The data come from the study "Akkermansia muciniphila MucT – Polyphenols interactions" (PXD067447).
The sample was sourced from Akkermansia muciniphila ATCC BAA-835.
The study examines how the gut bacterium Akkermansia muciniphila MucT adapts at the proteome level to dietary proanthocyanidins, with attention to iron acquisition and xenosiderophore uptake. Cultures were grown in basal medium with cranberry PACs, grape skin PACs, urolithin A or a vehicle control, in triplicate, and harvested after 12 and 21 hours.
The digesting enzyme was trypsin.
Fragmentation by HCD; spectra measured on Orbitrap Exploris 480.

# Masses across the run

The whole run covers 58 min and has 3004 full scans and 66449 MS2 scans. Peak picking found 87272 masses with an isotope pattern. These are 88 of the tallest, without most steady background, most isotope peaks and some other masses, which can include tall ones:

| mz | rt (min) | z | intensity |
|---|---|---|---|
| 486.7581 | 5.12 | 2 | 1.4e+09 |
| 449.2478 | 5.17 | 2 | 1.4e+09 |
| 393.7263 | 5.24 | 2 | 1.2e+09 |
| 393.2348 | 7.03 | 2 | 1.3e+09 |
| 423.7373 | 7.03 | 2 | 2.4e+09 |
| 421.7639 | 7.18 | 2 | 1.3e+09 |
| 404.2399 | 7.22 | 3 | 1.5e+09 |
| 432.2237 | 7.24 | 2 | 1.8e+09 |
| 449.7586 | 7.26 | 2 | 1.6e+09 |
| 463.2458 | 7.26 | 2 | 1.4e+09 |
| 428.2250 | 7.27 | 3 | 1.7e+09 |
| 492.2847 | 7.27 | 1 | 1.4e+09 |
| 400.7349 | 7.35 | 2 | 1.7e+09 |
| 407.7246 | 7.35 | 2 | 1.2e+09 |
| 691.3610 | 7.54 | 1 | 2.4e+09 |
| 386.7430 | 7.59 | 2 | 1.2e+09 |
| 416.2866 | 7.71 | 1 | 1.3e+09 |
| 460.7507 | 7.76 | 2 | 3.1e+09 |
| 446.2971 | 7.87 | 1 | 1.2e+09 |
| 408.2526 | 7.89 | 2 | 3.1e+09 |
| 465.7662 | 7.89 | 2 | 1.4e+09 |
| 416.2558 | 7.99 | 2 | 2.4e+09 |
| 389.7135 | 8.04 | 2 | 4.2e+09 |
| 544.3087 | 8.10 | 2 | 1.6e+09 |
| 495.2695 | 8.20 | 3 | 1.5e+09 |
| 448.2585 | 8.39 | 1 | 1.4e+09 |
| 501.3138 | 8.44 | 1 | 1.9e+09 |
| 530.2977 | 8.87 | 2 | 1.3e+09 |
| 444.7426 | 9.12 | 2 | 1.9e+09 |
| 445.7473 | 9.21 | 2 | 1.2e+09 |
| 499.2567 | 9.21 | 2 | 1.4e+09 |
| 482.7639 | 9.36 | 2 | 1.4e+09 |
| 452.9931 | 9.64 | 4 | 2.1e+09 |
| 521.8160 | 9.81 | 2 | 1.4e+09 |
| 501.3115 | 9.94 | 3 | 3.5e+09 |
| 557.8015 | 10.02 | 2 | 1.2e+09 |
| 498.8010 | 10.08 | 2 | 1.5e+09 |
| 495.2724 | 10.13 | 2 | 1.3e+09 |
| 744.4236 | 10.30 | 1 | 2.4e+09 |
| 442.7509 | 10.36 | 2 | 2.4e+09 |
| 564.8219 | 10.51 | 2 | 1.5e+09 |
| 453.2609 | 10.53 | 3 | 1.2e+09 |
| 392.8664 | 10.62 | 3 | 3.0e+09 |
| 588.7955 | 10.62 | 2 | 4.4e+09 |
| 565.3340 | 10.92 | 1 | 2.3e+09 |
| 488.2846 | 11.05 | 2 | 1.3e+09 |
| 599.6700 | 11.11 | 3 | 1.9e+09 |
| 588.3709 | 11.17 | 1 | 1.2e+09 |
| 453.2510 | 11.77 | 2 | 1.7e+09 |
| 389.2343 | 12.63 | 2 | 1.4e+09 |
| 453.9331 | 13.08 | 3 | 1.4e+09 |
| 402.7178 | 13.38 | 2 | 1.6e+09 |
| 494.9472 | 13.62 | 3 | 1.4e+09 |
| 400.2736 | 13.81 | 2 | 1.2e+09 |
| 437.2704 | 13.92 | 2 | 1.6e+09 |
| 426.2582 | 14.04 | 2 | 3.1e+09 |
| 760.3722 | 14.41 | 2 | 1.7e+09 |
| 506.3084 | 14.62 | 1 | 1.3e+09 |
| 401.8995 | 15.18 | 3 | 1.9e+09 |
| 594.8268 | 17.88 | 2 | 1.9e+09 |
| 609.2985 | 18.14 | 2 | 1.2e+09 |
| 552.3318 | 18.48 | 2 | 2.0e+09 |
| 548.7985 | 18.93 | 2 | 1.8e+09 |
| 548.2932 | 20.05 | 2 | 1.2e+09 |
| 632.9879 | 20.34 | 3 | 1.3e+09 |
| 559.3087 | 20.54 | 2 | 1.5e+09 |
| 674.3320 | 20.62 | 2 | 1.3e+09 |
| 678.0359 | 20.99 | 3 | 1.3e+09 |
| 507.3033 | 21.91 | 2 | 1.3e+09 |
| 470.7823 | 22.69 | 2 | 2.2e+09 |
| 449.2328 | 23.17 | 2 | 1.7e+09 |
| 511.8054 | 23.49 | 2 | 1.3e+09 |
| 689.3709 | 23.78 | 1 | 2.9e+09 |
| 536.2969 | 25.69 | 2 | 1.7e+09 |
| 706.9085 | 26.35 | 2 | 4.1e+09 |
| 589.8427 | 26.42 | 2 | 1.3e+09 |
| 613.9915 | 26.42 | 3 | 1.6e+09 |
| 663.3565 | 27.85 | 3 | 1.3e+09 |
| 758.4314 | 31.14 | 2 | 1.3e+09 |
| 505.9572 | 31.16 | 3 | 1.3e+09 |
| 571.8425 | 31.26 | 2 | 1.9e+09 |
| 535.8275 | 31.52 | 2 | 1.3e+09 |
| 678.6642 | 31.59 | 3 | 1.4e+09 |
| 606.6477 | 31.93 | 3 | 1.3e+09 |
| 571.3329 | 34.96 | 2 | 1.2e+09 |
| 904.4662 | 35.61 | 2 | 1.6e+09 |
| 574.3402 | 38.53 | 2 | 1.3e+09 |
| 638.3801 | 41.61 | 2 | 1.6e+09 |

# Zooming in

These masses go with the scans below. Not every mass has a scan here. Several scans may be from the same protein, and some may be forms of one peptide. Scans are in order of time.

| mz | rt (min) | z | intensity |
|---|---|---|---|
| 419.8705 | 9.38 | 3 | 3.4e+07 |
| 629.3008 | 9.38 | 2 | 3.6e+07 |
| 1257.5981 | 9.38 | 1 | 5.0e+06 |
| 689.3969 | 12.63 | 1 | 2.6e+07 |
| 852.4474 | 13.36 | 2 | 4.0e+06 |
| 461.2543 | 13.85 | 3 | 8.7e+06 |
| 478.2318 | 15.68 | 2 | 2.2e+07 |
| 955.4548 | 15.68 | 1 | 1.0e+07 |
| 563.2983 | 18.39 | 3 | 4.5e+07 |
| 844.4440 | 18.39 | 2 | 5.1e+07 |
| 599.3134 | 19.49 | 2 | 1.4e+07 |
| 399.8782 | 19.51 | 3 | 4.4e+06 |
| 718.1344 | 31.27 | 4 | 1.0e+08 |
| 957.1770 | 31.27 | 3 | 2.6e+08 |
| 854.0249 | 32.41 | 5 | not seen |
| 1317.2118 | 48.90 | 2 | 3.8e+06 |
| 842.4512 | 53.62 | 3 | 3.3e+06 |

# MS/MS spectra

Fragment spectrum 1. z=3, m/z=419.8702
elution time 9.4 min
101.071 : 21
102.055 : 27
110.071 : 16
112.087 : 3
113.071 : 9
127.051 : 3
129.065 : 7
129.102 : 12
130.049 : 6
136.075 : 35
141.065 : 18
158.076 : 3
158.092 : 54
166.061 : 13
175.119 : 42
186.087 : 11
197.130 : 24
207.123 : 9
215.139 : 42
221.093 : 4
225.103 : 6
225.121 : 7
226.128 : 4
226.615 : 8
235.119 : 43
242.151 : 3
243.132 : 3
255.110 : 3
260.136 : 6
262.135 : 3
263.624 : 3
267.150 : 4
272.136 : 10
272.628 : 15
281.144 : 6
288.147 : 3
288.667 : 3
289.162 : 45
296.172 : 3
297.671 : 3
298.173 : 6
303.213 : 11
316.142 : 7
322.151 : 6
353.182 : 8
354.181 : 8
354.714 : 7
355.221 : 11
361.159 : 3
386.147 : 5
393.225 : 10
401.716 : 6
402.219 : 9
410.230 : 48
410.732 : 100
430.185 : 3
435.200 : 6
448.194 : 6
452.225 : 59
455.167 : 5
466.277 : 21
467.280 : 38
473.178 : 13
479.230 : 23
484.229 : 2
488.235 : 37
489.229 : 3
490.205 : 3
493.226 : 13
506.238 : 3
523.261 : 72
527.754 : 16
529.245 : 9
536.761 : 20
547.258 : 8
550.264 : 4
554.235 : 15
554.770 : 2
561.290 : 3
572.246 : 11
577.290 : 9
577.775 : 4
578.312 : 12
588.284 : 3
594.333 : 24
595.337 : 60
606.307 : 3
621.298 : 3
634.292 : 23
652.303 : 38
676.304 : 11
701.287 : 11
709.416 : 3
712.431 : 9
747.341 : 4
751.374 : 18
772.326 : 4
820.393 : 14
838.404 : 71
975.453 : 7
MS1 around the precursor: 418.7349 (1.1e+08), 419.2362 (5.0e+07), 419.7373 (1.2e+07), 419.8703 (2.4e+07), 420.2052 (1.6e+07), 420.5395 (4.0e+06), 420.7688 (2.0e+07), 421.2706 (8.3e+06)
Peak identities: 102.055 Imm-E | 110.071 Imm-H | 112.087 Imm-R-NH3 | 136.075 Imm-Y | 158.092 a(2) | 175.119 y(1) | 186.087 b(2) | 207.123 PH-CO internal | 226.615 y(3)++ | 235.119 PH internal | 262.135 y(4)++ | 272.136 y(2)-NH3 | 289.162 y(2) | 322.151 PHS internal | 435.200 y(3)-NH3 | 452.225 y(3) | 479.230 y(8)-H2O++ | 488.235 y(8)++ | 490.205 b(5)-NH3 | 506.238 y(4)-NH3 | 523.261 y(4) | 527.754 y(9)-H2O++ | 536.761 y(9)++ | 550.264 PHSVE internal | 588.284 b(6)-H2O | 621.298 PHSVEA internal | 634.292 y(5)-H2O | 652.303 y(5) | 751.374 y(6) | 820.393 y(7)-H2O | 838.404 y(7) | 975.453 y(8)
Ranking:
  NAPHSVEAYNR [secure, 99%]
From: Redoxin domain protein (Amuc_0378, B2UNA5)

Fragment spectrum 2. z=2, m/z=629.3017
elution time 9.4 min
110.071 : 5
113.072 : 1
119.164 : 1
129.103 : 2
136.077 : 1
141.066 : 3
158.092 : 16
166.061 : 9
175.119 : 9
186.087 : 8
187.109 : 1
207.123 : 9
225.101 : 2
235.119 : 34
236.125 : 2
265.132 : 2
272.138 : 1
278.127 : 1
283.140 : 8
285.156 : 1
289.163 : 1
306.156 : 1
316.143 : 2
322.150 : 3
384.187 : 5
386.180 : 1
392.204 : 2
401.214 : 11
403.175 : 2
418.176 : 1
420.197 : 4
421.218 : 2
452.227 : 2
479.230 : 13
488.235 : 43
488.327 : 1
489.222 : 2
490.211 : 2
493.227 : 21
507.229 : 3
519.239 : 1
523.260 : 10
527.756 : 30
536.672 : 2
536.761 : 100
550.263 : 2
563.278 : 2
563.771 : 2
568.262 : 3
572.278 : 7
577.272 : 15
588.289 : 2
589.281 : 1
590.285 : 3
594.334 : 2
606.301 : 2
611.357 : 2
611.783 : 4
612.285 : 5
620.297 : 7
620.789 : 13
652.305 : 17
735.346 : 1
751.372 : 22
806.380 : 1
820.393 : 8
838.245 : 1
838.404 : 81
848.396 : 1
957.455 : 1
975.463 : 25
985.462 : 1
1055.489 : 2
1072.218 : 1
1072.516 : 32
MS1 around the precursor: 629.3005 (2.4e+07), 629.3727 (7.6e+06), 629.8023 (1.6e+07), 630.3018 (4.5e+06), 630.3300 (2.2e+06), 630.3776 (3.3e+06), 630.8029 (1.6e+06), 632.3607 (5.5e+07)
The same neutral mass as scan 1, at another charge and at about the same time. The peaks in common include scan 1's y(3), y(4), y(5), y(6), y(7), y(8), y(8)++ and y(9)++.
Peak identities: 110.071 Imm-H | 136.077 Imm-Y | 158.092 a(2) | 175.119 y(1) | 186.087 b(2) | 187.109 SV internal | 207.123 PH-CO internal | 235.119 PH internal | 265.132 b(3)-H2O | 272.138 y(2)-NH3 | 283.140 b(3) | 289.163 y(2) | 306.156 APH internal | 322.150 PHS internal | 392.204 a(4) | 403.175 b(4)-NH3 | 420.197 b(4) | 421.218 PHSV internal | 452.227 y(3) | 479.230 y(8)-H2O++ | 488.235 y(8)++ | 489.222 b(5)-H2O | 507.229 b(5) | 523.260 y(4) | 527.756 y(9)-H2O++ | 536.761 y(9)++ | 550.263 PHSVE internal | 563.278 y(10)-H2O++ | 563.771 y(10)-NH3++ | 572.278 y(10)++ | 588.289 b(6)-H2O | 606.301 b(6) | 620.297 parent-H2O++ | 620.789 parent-NH3++ | 652.305 y(5) | 735.346 b(7) | 751.372 y(6) | 806.380 b(8) | 820.393 y(7)-H2O | 838.404 y(7) | 957.455 y(8)-H2O | 975.463 y(8) | 1055.489 y(9)-NH3 | 1072.516 y(9)
Ranking:
  NAPHSVEAYNR [secure, 99%]
From: Redoxin domain protein (Amuc_0378, B2UNA5)

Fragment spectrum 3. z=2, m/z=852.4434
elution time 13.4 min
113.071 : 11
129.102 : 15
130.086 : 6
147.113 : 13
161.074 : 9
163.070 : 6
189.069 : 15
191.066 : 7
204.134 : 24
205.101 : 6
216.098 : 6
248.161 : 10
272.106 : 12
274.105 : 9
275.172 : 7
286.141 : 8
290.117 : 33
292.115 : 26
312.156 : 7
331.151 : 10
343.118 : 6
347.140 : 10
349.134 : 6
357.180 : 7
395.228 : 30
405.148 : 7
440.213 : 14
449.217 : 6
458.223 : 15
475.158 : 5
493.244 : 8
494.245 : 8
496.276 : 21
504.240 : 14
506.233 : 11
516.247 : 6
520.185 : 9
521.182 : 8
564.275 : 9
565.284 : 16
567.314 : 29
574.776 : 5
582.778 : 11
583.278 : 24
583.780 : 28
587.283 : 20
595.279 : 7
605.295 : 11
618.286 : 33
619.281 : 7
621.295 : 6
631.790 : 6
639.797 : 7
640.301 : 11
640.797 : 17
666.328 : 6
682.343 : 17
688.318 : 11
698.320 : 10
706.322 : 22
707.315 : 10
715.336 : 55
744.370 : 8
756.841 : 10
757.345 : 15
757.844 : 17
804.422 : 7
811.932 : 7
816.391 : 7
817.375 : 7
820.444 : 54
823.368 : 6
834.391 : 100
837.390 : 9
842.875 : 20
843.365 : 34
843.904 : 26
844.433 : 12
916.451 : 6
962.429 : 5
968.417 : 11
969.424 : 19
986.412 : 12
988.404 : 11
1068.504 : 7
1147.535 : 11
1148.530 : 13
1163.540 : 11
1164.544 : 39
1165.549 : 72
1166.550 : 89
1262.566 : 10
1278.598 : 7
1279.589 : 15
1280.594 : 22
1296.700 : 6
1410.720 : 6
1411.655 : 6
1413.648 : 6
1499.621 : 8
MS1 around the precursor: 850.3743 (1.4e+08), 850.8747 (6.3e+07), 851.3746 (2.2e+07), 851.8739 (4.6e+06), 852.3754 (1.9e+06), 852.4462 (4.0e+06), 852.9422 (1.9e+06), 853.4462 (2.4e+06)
Peak identities: 129.102 y(1)-H2O | 130.086 y(1)-NH3 | 147.113 y(1) | 216.098 b(2) | 343.118 b(4)-NH3 | 504.240 y(4)-NH3 | 820.444 parent-CH4SO++ | 916.451 b(9) | 1296.700 b(13) | 1410.720 b(14)
Ranking:
  NTGSTVEARPVALNM(ox)K [probable, 90%]
From: Redoxin domain protein (Amuc_0378, B2UNA5)

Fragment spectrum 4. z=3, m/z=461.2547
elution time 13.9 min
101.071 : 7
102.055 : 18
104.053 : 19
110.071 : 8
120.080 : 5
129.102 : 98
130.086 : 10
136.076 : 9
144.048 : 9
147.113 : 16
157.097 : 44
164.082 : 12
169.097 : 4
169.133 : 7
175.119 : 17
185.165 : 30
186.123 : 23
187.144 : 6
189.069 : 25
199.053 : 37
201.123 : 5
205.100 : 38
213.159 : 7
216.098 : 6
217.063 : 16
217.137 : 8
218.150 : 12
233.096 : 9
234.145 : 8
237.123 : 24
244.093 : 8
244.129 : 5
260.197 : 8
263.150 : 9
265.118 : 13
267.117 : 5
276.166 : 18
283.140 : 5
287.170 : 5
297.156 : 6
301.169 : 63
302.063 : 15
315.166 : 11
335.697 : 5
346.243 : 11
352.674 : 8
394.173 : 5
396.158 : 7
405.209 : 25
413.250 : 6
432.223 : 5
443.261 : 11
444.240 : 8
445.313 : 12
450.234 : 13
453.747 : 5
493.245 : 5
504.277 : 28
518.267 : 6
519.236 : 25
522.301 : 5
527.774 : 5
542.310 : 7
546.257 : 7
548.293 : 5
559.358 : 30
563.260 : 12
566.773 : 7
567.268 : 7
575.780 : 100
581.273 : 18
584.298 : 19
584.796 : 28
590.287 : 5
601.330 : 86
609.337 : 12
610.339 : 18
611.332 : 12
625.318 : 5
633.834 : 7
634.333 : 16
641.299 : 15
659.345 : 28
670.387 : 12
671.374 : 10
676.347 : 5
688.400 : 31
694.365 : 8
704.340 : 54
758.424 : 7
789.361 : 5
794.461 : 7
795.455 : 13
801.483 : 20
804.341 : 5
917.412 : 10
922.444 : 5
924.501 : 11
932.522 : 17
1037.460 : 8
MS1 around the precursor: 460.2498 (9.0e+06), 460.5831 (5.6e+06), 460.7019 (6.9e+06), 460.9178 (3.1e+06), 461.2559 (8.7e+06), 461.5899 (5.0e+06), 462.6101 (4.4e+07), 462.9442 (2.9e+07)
Peak identities: 102.055 Imm-E | 104.053 Imm-M | 129.102 y(1)-H2O | 130.086 y(1)-NH3 | 136.076 Imm-Y | 147.113 y(1) | 169.097 b(2)-NH3 | 186.123 b(2) | 260.197 y(2) | 287.170 b(3) | 335.697 y(6)-H2O++ | 432.223 b(4)-H2O | 445.313 y(4) | 450.234 b(4) | 548.293 y(9)++ | 559.358 y(5) | 563.260 b(5)-H2O | 581.273 b(5) | 670.387 y(6)-H2O | 671.374 y(6)-NH3 | 676.347 b(6)-H2O | 688.400 y(6) | 694.365 b(6) | 801.483 y(7) | 932.522 y(8)
Ranking:
  GKTYMLENGKLK [secure, 99%]
From: Redoxin domain protein (Amuc_0378, B2UNA5)

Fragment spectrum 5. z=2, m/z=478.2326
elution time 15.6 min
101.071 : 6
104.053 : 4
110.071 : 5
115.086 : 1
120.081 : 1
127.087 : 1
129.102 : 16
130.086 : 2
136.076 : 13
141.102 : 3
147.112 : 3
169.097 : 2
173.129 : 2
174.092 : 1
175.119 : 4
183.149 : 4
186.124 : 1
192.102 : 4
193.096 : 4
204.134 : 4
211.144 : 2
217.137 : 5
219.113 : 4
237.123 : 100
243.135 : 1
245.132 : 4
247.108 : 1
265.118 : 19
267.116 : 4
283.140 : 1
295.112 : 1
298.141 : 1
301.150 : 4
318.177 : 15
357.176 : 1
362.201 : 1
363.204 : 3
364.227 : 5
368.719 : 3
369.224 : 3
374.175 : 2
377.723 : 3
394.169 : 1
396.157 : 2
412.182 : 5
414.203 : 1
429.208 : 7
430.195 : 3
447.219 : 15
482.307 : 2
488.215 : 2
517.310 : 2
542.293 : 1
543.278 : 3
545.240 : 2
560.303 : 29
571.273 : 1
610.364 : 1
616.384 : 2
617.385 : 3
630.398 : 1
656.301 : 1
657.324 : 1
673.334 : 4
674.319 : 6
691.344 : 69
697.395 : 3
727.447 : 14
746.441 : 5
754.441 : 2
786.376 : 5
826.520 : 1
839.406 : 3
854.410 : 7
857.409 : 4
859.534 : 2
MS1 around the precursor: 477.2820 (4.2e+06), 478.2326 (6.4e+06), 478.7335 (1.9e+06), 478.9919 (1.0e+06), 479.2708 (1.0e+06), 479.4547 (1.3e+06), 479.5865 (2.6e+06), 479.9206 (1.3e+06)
Peak identities: 104.053 Imm-M | 129.102 y(1)-H2O | 130.086 y(1)-NH3 | 136.076 Imm-Y | 147.112 y(1) | 186.124 y(2)-H2O | 204.134 y(2) | 217.137 ML-CO internal | 237.123 a(2) | 243.135 LE internal | 245.132 ML internal | 247.108 b(2)-H2O | 265.118 b(2) | 267.116 YM-CO internal | 295.112 YM internal | 301.150 y(3)-NH3 | 318.177 y(3) | 357.176 LEN internal | 374.175 MLE internal | 396.157 b(3) | 429.208 y(4)-H2O | 430.195 y(4)-NH3 | 447.219 y(4) | 488.215 MLEN internal | 542.293 y(5)-H2O | 543.278 y(5)-NH3 | 560.303 y(5) | 673.334 y(6)-H2O | 674.319 y(6)-NH3 | 691.344 y(6) | 854.410 y(7)
Ranking:
  TYMLENGK [secure, 99%]
From: Redoxin domain protein (Amuc_0378, B2UNA5)

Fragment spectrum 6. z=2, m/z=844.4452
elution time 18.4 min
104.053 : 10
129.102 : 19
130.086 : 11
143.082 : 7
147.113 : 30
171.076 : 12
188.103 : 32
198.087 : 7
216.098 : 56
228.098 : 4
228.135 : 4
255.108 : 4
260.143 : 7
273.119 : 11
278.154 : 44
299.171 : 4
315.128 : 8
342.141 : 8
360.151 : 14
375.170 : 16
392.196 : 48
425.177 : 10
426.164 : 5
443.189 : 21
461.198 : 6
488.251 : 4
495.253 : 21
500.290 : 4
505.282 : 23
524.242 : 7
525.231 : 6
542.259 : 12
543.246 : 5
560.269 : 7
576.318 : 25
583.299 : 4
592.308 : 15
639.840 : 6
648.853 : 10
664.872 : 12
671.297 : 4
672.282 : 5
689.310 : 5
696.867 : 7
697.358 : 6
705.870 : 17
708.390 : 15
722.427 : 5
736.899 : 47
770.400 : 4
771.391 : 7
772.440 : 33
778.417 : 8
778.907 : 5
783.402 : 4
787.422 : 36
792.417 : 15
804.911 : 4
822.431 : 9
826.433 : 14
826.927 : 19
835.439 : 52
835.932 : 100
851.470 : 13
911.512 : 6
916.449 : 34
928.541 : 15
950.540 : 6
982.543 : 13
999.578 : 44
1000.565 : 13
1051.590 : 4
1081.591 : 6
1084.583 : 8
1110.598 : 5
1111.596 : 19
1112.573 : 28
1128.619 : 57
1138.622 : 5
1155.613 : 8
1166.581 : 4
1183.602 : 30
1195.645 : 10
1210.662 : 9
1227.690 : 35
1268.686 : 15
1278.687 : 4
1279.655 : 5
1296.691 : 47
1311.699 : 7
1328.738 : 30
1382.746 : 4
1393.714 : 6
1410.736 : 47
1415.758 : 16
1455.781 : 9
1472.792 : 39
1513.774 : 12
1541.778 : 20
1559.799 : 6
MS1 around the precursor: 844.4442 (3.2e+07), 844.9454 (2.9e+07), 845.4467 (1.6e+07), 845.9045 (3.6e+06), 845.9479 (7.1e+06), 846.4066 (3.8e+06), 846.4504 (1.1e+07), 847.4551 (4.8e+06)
Compared with scan 3, this peptide measures about 16.00 Da lighter. Recurring here: scan 3's b(2), b(9), b(13), b(14) and y(1).
Peak identities: 104.053 Imm-M | 129.102 y(1)-H2O | 130.086 y(1)-NH3 | 147.113 y(1) | 188.103 a(2) | 198.087 b(2)-H2O | 216.098 b(2) | 228.135 LN internal | 255.108 b(3)-H2O | 260.143 y(2)-H2O | 273.119 b(3) | 278.154 y(2) | 299.171 ALN internal | 342.141 b(4)-H2O | 360.151 b(4) | 375.170 y(3)-NH3 | 392.196 y(3) | 443.189 b(5)-H2O | 461.198 b(5) | 488.251 y(4)-NH3 | 500.290 y(9)++ | 505.282 y(4) | 542.259 b(6)-H2O | 543.246 b(6)-NH3 | 560.269 b(6) | 576.318 y(5) | 583.299 b(12)-H2O++ | 592.308 b(12)++ | 639.840 b(13)-H2O++ | 648.853 b(13)++ | 664.872 y(12)++ | 671.297 b(7)-H2O | 672.282 b(7)-NH3 | 689.310 b(7) | 696.867 b(14)-H2O++ | 697.358 b(14)-NH3++ | 705.870 b(14)++ | 708.390 y(13)++ | 736.899 y(14)++ | 771.391 b(15)++ | 772.440 y(7) | 778.417 y(15)-H2O++ | 778.907 y(15)-NH3++ | 787.422 y(15)++ | 835.439 parent-H2O++ | 835.932 parent-NH3++ | 911.512 y(8)-NH3 | 916.449 b(9) | 928.541 y(8) | 982.543 y(9)-NH3 | 999.578 y(9) | 1111.596 y(10)-NH3 | 1112.573 b(11) | 1128.619 y(10) | 1155.613 a(12) | 1166.581 b(12)-NH3 | 1183.602 b(12) | 1210.662 y(11)-NH3 | 1227.690 y(11) | 1278.687 b(13)-H2O | 1279.655 b(13)-NH3 | 1296.691 b(13) | 1311.699 y(12)-NH3 | 1328.738 y(12) | 1382.746 a(14) | 1393.714 b(14)-NH3 | 1410.736 b(14) | 1415.758 y(13) | 1472.792 y(14) | 1513.774 a(15) | 1541.778 b(15)
Ranking:
  NTGSTVEARPVALNMK [secure, 99%]
From: Redoxin domain protein (Amuc_0378, B2UNA5)

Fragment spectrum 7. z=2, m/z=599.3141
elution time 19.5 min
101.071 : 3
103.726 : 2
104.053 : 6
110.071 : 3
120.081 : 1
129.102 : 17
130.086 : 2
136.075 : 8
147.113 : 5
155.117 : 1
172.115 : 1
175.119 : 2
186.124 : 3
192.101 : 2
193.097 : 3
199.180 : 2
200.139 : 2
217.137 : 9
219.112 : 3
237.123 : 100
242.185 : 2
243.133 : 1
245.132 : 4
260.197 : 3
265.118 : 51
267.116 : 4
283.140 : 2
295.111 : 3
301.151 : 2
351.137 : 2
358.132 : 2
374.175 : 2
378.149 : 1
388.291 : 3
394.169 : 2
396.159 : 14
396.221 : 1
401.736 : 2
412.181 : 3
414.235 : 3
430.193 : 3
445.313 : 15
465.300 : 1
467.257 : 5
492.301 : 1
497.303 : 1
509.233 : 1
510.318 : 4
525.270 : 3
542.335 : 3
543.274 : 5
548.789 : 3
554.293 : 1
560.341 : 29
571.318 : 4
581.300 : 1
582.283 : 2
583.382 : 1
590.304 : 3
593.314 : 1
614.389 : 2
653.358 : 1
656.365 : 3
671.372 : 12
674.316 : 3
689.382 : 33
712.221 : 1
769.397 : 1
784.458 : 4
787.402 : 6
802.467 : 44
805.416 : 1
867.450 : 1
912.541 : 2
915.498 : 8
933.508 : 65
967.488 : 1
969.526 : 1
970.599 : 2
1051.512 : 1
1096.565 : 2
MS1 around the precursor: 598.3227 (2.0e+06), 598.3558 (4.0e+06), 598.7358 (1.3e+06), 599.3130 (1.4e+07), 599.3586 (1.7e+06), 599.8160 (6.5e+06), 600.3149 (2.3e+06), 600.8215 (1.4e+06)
Against scan 4, the neutral mass is about 184.13 Da lighter. Shared peaks include that scan's y(1), y(2) and y(4).
Peak identities: 104.053 Imm-M | 129.102 y(1)-H2O | 130.086 y(1)-NH3 | 136.075 Imm-Y | 147.113 y(1) | 186.124 GK internal | 217.137 ML-CO internal | 237.123 a(2) | 242.185 y(2)-H2O | 243.133 LE internal | 245.132 ML internal | 260.197 y(2) | 265.118 b(2) | 267.116 YM-CO internal | 295.111 YM internal | 301.151 N(deam)GK internal | 374.175 MLE internal | 378.149 b(3)-H2O | 388.291 y(3) | 396.159 b(3) | 401.736 y(7)++ | 414.235 N(deam)GKL internal | 430.193 EN(deam)GK internal | 445.313 y(4) | 467.257 y(8)++ | 548.789 y(9)++ | 560.341 y(5) | 590.304 parent-H2O++ | 671.372 y(6)-H2O | 689.382 y(6) | 784.458 y(7)-H2O | 802.467 y(7) | 915.498 y(8)-H2O | 933.508 y(8) | 1051.512 b(9) | 1096.565 y(9)
Ranking:
  TYMLEN(deam)GKLK [secure, 99%]
From: Redoxin domain protein (Amuc_0378, B2UNA5)

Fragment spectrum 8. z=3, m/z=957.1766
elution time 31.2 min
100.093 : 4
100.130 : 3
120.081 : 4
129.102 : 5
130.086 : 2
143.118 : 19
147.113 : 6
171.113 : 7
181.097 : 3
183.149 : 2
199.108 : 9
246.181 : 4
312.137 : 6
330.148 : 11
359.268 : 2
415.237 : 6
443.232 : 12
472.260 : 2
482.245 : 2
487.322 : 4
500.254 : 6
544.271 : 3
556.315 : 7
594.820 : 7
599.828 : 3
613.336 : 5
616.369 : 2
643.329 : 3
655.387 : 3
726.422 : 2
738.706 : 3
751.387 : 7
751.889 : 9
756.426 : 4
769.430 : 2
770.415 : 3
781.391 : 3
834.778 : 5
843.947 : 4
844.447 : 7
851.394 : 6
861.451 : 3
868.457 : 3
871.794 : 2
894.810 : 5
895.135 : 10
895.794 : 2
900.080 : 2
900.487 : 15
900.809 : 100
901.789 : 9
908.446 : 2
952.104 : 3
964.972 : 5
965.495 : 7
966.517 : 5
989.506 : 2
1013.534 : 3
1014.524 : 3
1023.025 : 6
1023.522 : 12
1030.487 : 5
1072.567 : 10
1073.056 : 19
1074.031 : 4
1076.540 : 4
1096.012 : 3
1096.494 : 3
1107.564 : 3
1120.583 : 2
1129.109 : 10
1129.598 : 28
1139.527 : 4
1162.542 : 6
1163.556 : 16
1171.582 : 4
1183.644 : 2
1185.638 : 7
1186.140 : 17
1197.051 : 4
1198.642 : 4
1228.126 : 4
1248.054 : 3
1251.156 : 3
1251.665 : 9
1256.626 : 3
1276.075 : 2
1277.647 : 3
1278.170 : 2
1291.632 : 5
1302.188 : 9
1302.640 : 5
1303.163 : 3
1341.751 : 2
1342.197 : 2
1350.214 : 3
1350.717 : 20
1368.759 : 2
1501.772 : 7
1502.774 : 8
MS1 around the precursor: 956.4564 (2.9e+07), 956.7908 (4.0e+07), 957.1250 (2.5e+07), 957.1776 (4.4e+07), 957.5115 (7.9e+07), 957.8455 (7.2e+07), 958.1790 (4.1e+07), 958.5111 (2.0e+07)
Peak identities: 129.102 y(1)-H2O | 130.086 y(1)-NH3 | 143.118 a(2) | 147.113 y(1) | 171.113 b(2) | 246.181 y(2) | 312.137 PTM-H2O internal | 330.148 PTM internal | 359.268 y(3) | 443.232 IPTM internal | 472.260 a(5) | 482.245 b(5)-H2O | 487.322 y(4) | 500.254 b(5) | 556.315 PTMIL internal | 613.336 b(6) | 616.369 y(5) | 655.387 PTMILV internal | 726.422 b(7) | 751.387 y(13)++ | 751.889 y(13)++ isotope | 843.947 y(15)++ | 844.447 y(15)++ isotope | 861.451 y(7) | 965.495 y(17)++ | 989.506 y(8) | 1023.025 y(18)++ | 1023.522 y(18)++ isotope | 1072.567 y(19)++ | 1076.540 y(9) | 1120.583 y(20)-NH3++ | 1129.109 y(20)++ | 1163.556 y(10) | 1183.644 b(11) | 1185.638 y(21)++ | 1186.140 y(21)++ isotope | 1251.156 y(22)++ | 1291.632 y(11) | 1350.214 y(24)++ | 1368.759 b(13) | 1501.772 y(13) | 1502.774 y(13) isotope
Ranking:
  GIPTMILVDKDGKPIQSSQNMEQLVK [secure, 99%]
From: Redoxin domain protein (Amuc_0378, B2UNA5)

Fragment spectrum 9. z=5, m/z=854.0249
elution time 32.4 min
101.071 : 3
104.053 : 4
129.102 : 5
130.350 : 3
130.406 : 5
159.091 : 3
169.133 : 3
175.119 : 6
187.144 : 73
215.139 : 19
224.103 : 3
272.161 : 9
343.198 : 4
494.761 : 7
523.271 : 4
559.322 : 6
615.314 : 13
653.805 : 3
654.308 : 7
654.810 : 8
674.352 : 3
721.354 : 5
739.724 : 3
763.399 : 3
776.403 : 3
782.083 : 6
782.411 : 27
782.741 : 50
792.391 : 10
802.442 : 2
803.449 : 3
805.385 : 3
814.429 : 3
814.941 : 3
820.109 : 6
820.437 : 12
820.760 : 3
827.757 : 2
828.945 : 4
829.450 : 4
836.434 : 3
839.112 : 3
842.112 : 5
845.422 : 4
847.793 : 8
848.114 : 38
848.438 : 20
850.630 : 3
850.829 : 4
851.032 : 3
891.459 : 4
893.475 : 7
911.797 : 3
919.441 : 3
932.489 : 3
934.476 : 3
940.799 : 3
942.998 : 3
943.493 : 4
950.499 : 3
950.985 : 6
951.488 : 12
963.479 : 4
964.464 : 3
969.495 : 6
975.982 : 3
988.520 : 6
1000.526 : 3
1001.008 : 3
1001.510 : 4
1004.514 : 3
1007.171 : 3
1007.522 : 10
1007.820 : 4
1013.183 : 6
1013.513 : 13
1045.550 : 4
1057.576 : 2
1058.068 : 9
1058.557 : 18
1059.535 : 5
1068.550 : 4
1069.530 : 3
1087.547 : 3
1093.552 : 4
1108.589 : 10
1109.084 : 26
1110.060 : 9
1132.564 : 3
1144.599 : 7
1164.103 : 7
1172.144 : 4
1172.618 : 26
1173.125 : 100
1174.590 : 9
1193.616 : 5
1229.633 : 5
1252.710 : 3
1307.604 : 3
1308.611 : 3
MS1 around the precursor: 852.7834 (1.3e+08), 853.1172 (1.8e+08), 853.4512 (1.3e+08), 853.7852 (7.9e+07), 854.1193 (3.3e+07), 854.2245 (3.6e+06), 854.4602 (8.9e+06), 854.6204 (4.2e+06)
Peak identities: 104.053 Imm-M | 129.102 y(1)-H2O | 159.091 Imm-W | 494.761 y(9)++ | 523.271 y(10)++ | 615.314 y(12)++ | 721.354 y(6) | 782.741 b(20)+++ | 792.391 y(7) | 805.385 b(13)++ | 850.630 parent-NH3^5 | 850.829 parent-NH3^5 isotope | 851.032 parent-NH3^5 2nd isotope | 891.459 y(8) | 919.441 b(15)++ | 969.495 b(25)+++ | 975.982 b(16)++ | 988.520 y(9) | 1045.550 y(10) | 1059.535 b(18)-H2O++ | 1068.550 b(18)++ | 1132.564 y(11) | 1229.633 y(12)
Ranking:
  LSDEDRAWLEEHKEVIGKPIAEWSSMPSGPVAEEMKGK [probable, 90%]
From: Redoxin domain protein (Amuc_0378, B2UNA5)
Likely also present: TIGATTLDEYRKYIEKDAALER [z=3] - 175.119 y(1) | 215.139 b(2) | 272.161 b(3) | 343.198 b(4) | 559.322 y(5) | 674.352 y(6) | 802.442 y(7)

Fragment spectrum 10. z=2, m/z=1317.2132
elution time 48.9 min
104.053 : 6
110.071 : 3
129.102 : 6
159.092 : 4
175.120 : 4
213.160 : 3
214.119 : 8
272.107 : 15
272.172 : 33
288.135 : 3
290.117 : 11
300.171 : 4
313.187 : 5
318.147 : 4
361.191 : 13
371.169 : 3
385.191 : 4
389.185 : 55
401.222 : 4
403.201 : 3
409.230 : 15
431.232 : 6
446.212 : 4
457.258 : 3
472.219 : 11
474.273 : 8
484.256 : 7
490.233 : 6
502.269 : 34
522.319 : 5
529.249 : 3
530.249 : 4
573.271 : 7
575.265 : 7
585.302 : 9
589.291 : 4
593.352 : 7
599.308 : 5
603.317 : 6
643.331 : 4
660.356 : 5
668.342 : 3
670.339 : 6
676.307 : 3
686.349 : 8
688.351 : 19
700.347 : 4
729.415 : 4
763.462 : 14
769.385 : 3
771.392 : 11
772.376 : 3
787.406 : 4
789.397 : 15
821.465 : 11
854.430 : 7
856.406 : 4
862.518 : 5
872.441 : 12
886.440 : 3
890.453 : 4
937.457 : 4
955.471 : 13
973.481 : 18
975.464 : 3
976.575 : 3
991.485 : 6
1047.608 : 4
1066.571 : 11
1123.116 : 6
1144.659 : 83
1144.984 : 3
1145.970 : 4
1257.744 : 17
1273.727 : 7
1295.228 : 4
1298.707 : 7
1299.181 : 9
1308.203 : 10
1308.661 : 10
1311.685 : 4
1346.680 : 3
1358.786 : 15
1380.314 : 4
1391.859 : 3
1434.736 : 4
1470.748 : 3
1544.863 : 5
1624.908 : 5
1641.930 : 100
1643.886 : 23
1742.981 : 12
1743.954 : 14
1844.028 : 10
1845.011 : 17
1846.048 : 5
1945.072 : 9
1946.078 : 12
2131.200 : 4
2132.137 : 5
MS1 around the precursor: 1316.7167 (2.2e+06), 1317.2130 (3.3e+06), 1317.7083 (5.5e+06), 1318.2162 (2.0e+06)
Peak identities: 104.053 Imm-M | 110.071 Imm-H | 159.092 Imm-W | 175.120 y(1) | 213.160 VI internal | 214.119 NV internal | 272.107 b(3)-H2O | 272.172 y(2) | 288.135 WT internal | 290.117 b(3) | 300.171 IW internal | 318.147 SMV internal | 361.191 a(4) | 371.169 b(4)-H2O | 389.185 b(4) | 401.222 IWT internal | 409.230 y(3) | 431.232 SMVI internal | 474.273 a(5) | 484.256 b(5)-H2O | 490.233 WTTT internal | 502.269 b(5) | 522.319 y(4) | 593.352 y(5) | 660.356 a(6) | 670.339 b(6)-H2O | 688.351 b(6) | 763.462 y(7) | 771.392 b(7)-H2O | 789.397 b(7) | 821.465 y(15)++ | 862.518 y(8) | 872.441 b(8)-H2O | 890.453 b(8) | 973.481 b(9)-H2O | 976.575 y(9) | 991.485 b(9) | 1047.608 y(10) | 1144.659 y(11) | 1257.744 y(12) | 1308.203 parent-NH3++ | 1358.786 y(13) | 1470.748 b(13)-H2O | 1544.863 y(14) | 1624.908 y(15)-NH3 | 1641.930 y(15) | 1742.981 y(16) | 1844.028 y(17) | 1945.072 y(18) | 1946.078 y(18) isotope
Ranking:
  ASMVIWTTTPWTLPANVGLALHPR via the M+1 peak [probable, 90%]
From: Isoleucine--tRNA ligase (ileS, B2UM84)

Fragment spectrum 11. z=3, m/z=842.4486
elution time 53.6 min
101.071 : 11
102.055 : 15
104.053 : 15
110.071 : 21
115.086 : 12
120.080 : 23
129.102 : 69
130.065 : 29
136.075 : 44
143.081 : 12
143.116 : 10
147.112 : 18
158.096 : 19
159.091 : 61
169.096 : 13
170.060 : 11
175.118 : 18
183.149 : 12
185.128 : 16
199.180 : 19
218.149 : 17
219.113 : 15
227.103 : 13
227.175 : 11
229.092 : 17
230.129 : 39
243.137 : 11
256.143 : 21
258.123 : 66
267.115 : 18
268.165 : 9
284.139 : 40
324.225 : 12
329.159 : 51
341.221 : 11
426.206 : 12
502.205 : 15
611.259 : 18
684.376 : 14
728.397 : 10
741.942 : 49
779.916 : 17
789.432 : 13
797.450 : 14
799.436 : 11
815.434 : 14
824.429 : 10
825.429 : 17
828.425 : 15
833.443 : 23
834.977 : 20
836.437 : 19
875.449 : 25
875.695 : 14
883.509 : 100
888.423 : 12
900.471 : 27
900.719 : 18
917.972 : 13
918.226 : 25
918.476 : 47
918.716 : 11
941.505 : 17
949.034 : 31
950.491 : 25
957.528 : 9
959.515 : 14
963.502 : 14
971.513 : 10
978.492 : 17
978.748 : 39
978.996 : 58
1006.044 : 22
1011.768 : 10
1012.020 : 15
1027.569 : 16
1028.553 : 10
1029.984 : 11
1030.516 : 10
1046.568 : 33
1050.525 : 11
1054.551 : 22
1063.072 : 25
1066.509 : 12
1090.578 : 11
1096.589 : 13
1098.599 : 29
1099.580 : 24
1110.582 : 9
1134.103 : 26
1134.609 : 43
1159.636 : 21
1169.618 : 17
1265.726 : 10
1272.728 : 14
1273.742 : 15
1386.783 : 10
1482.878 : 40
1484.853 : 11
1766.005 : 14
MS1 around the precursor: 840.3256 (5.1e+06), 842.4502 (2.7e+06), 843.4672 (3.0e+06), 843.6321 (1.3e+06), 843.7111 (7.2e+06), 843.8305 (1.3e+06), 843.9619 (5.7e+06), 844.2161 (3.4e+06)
Peak identities: 102.055 Imm-E | 104.053 Imm-M | 115.086 AA-CO internal | 129.102 y(1)-H2O | 143.081 AA internal | 147.112 y(1) | 159.091 Imm-W | 185.128 LA internal | 199.180 IL-CO internal | 218.149 y(2) | 227.175 IL internal | 229.092 NN internal | 230.129 a(2) | 256.143 PW-CO internal | 258.123 b(2) | 284.139 PW internal | 324.225 PIL internal | 329.159 b(3) | 611.259 b(6)-NH3 | 741.942 y(13)++ | 789.432 y(7) | 834.977 y(14)++ | 836.437 parent-NH3+++ | 883.509 y(15)++ | 900.471 y(8)-H2O | 918.476 y(8) | 949.034 y(16)++ | 1006.044 y(17)++ | 1028.553 y(9)-H2O | 1046.568 y(9) | 1054.551 y(18)-NH3++ | 1063.072 y(18)++ | 1098.599 y(19)++ | 1134.103 y(20)++ | 1134.609 y(20)++ isotope | 1159.636 y(10) | 1169.618 y(21)++ | 1272.728 y(11) | 1273.742 y(11) isotope | 1482.878 y(13) | 1766.005 y(15)
Ranking:
  WAAANNMPWPILLKEDLTELAK via the M+1 peak [secure, 99%]
From: Redoxin domain protein (Amuc_0378, B2UNA5)

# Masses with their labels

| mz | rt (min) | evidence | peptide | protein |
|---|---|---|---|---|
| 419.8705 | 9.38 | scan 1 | NAPHSVEAYNR | Redoxin domain protein (B2UNA5) |
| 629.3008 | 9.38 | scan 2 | NAPHSVEAYNR | Redoxin domain protein (B2UNA5) |
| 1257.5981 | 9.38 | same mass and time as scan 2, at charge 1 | NAPHSVEAYNR | Redoxin domain protein (B2UNA5) |
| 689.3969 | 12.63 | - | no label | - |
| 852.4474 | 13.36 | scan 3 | NTGSTVEARPVALNM(ox)K | Redoxin domain protein (B2UNA5) |
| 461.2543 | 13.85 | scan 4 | GKTYMLENGKLK | Redoxin domain protein (B2UNA5) |
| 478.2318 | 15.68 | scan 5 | TYMLENGK | Redoxin domain protein (B2UNA5) |
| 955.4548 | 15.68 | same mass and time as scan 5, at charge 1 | TYMLENGK | Redoxin domain protein (B2UNA5) |
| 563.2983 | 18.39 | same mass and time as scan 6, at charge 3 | NTGSTVEARPVALNMK | Redoxin domain protein (B2UNA5) |
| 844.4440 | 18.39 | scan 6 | NTGSTVEARPVALNMK | Redoxin domain protein (B2UNA5) |
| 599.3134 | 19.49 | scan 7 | TYMLEN(deam)GKLK | Redoxin domain protein (B2UNA5) |
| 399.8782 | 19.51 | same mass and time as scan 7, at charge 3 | TYMLEN(deam)GKLK | Redoxin domain protein (B2UNA5) |
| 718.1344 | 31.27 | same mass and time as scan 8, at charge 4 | GIPTMILVDKDGKPIQSSQNMEQLVK | Redoxin domain protein (B2UNA5) |
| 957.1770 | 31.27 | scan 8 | GIPTMILVDKDGKPIQSSQNMEQLVK | Redoxin domain protein (B2UNA5) |
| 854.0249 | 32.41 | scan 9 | LSDEDRAWLEEHKEVIGKPIAEWSSMPSGPVAEEMKGK | Redoxin domain protein (B2UNA5) |
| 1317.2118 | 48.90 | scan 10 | ASMVIWTTTPWTLPANVGLALHPR via the M+1 peak | ileS |
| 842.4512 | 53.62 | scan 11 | WAAANNMPWPILLKEDLTELAK via the M+1 peak | Redoxin domain protein (B2UNA5) |

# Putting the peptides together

- Scans 1, 2, 3, 4, 5, 6, 7, 8, 9 and 11: 8 peptides of Redoxin domain protein (Amuc_0378, B2UNA5). These scans cover residues 27-42, 61-108, 134-144, 169-190 and 196-221 of its 230 residues.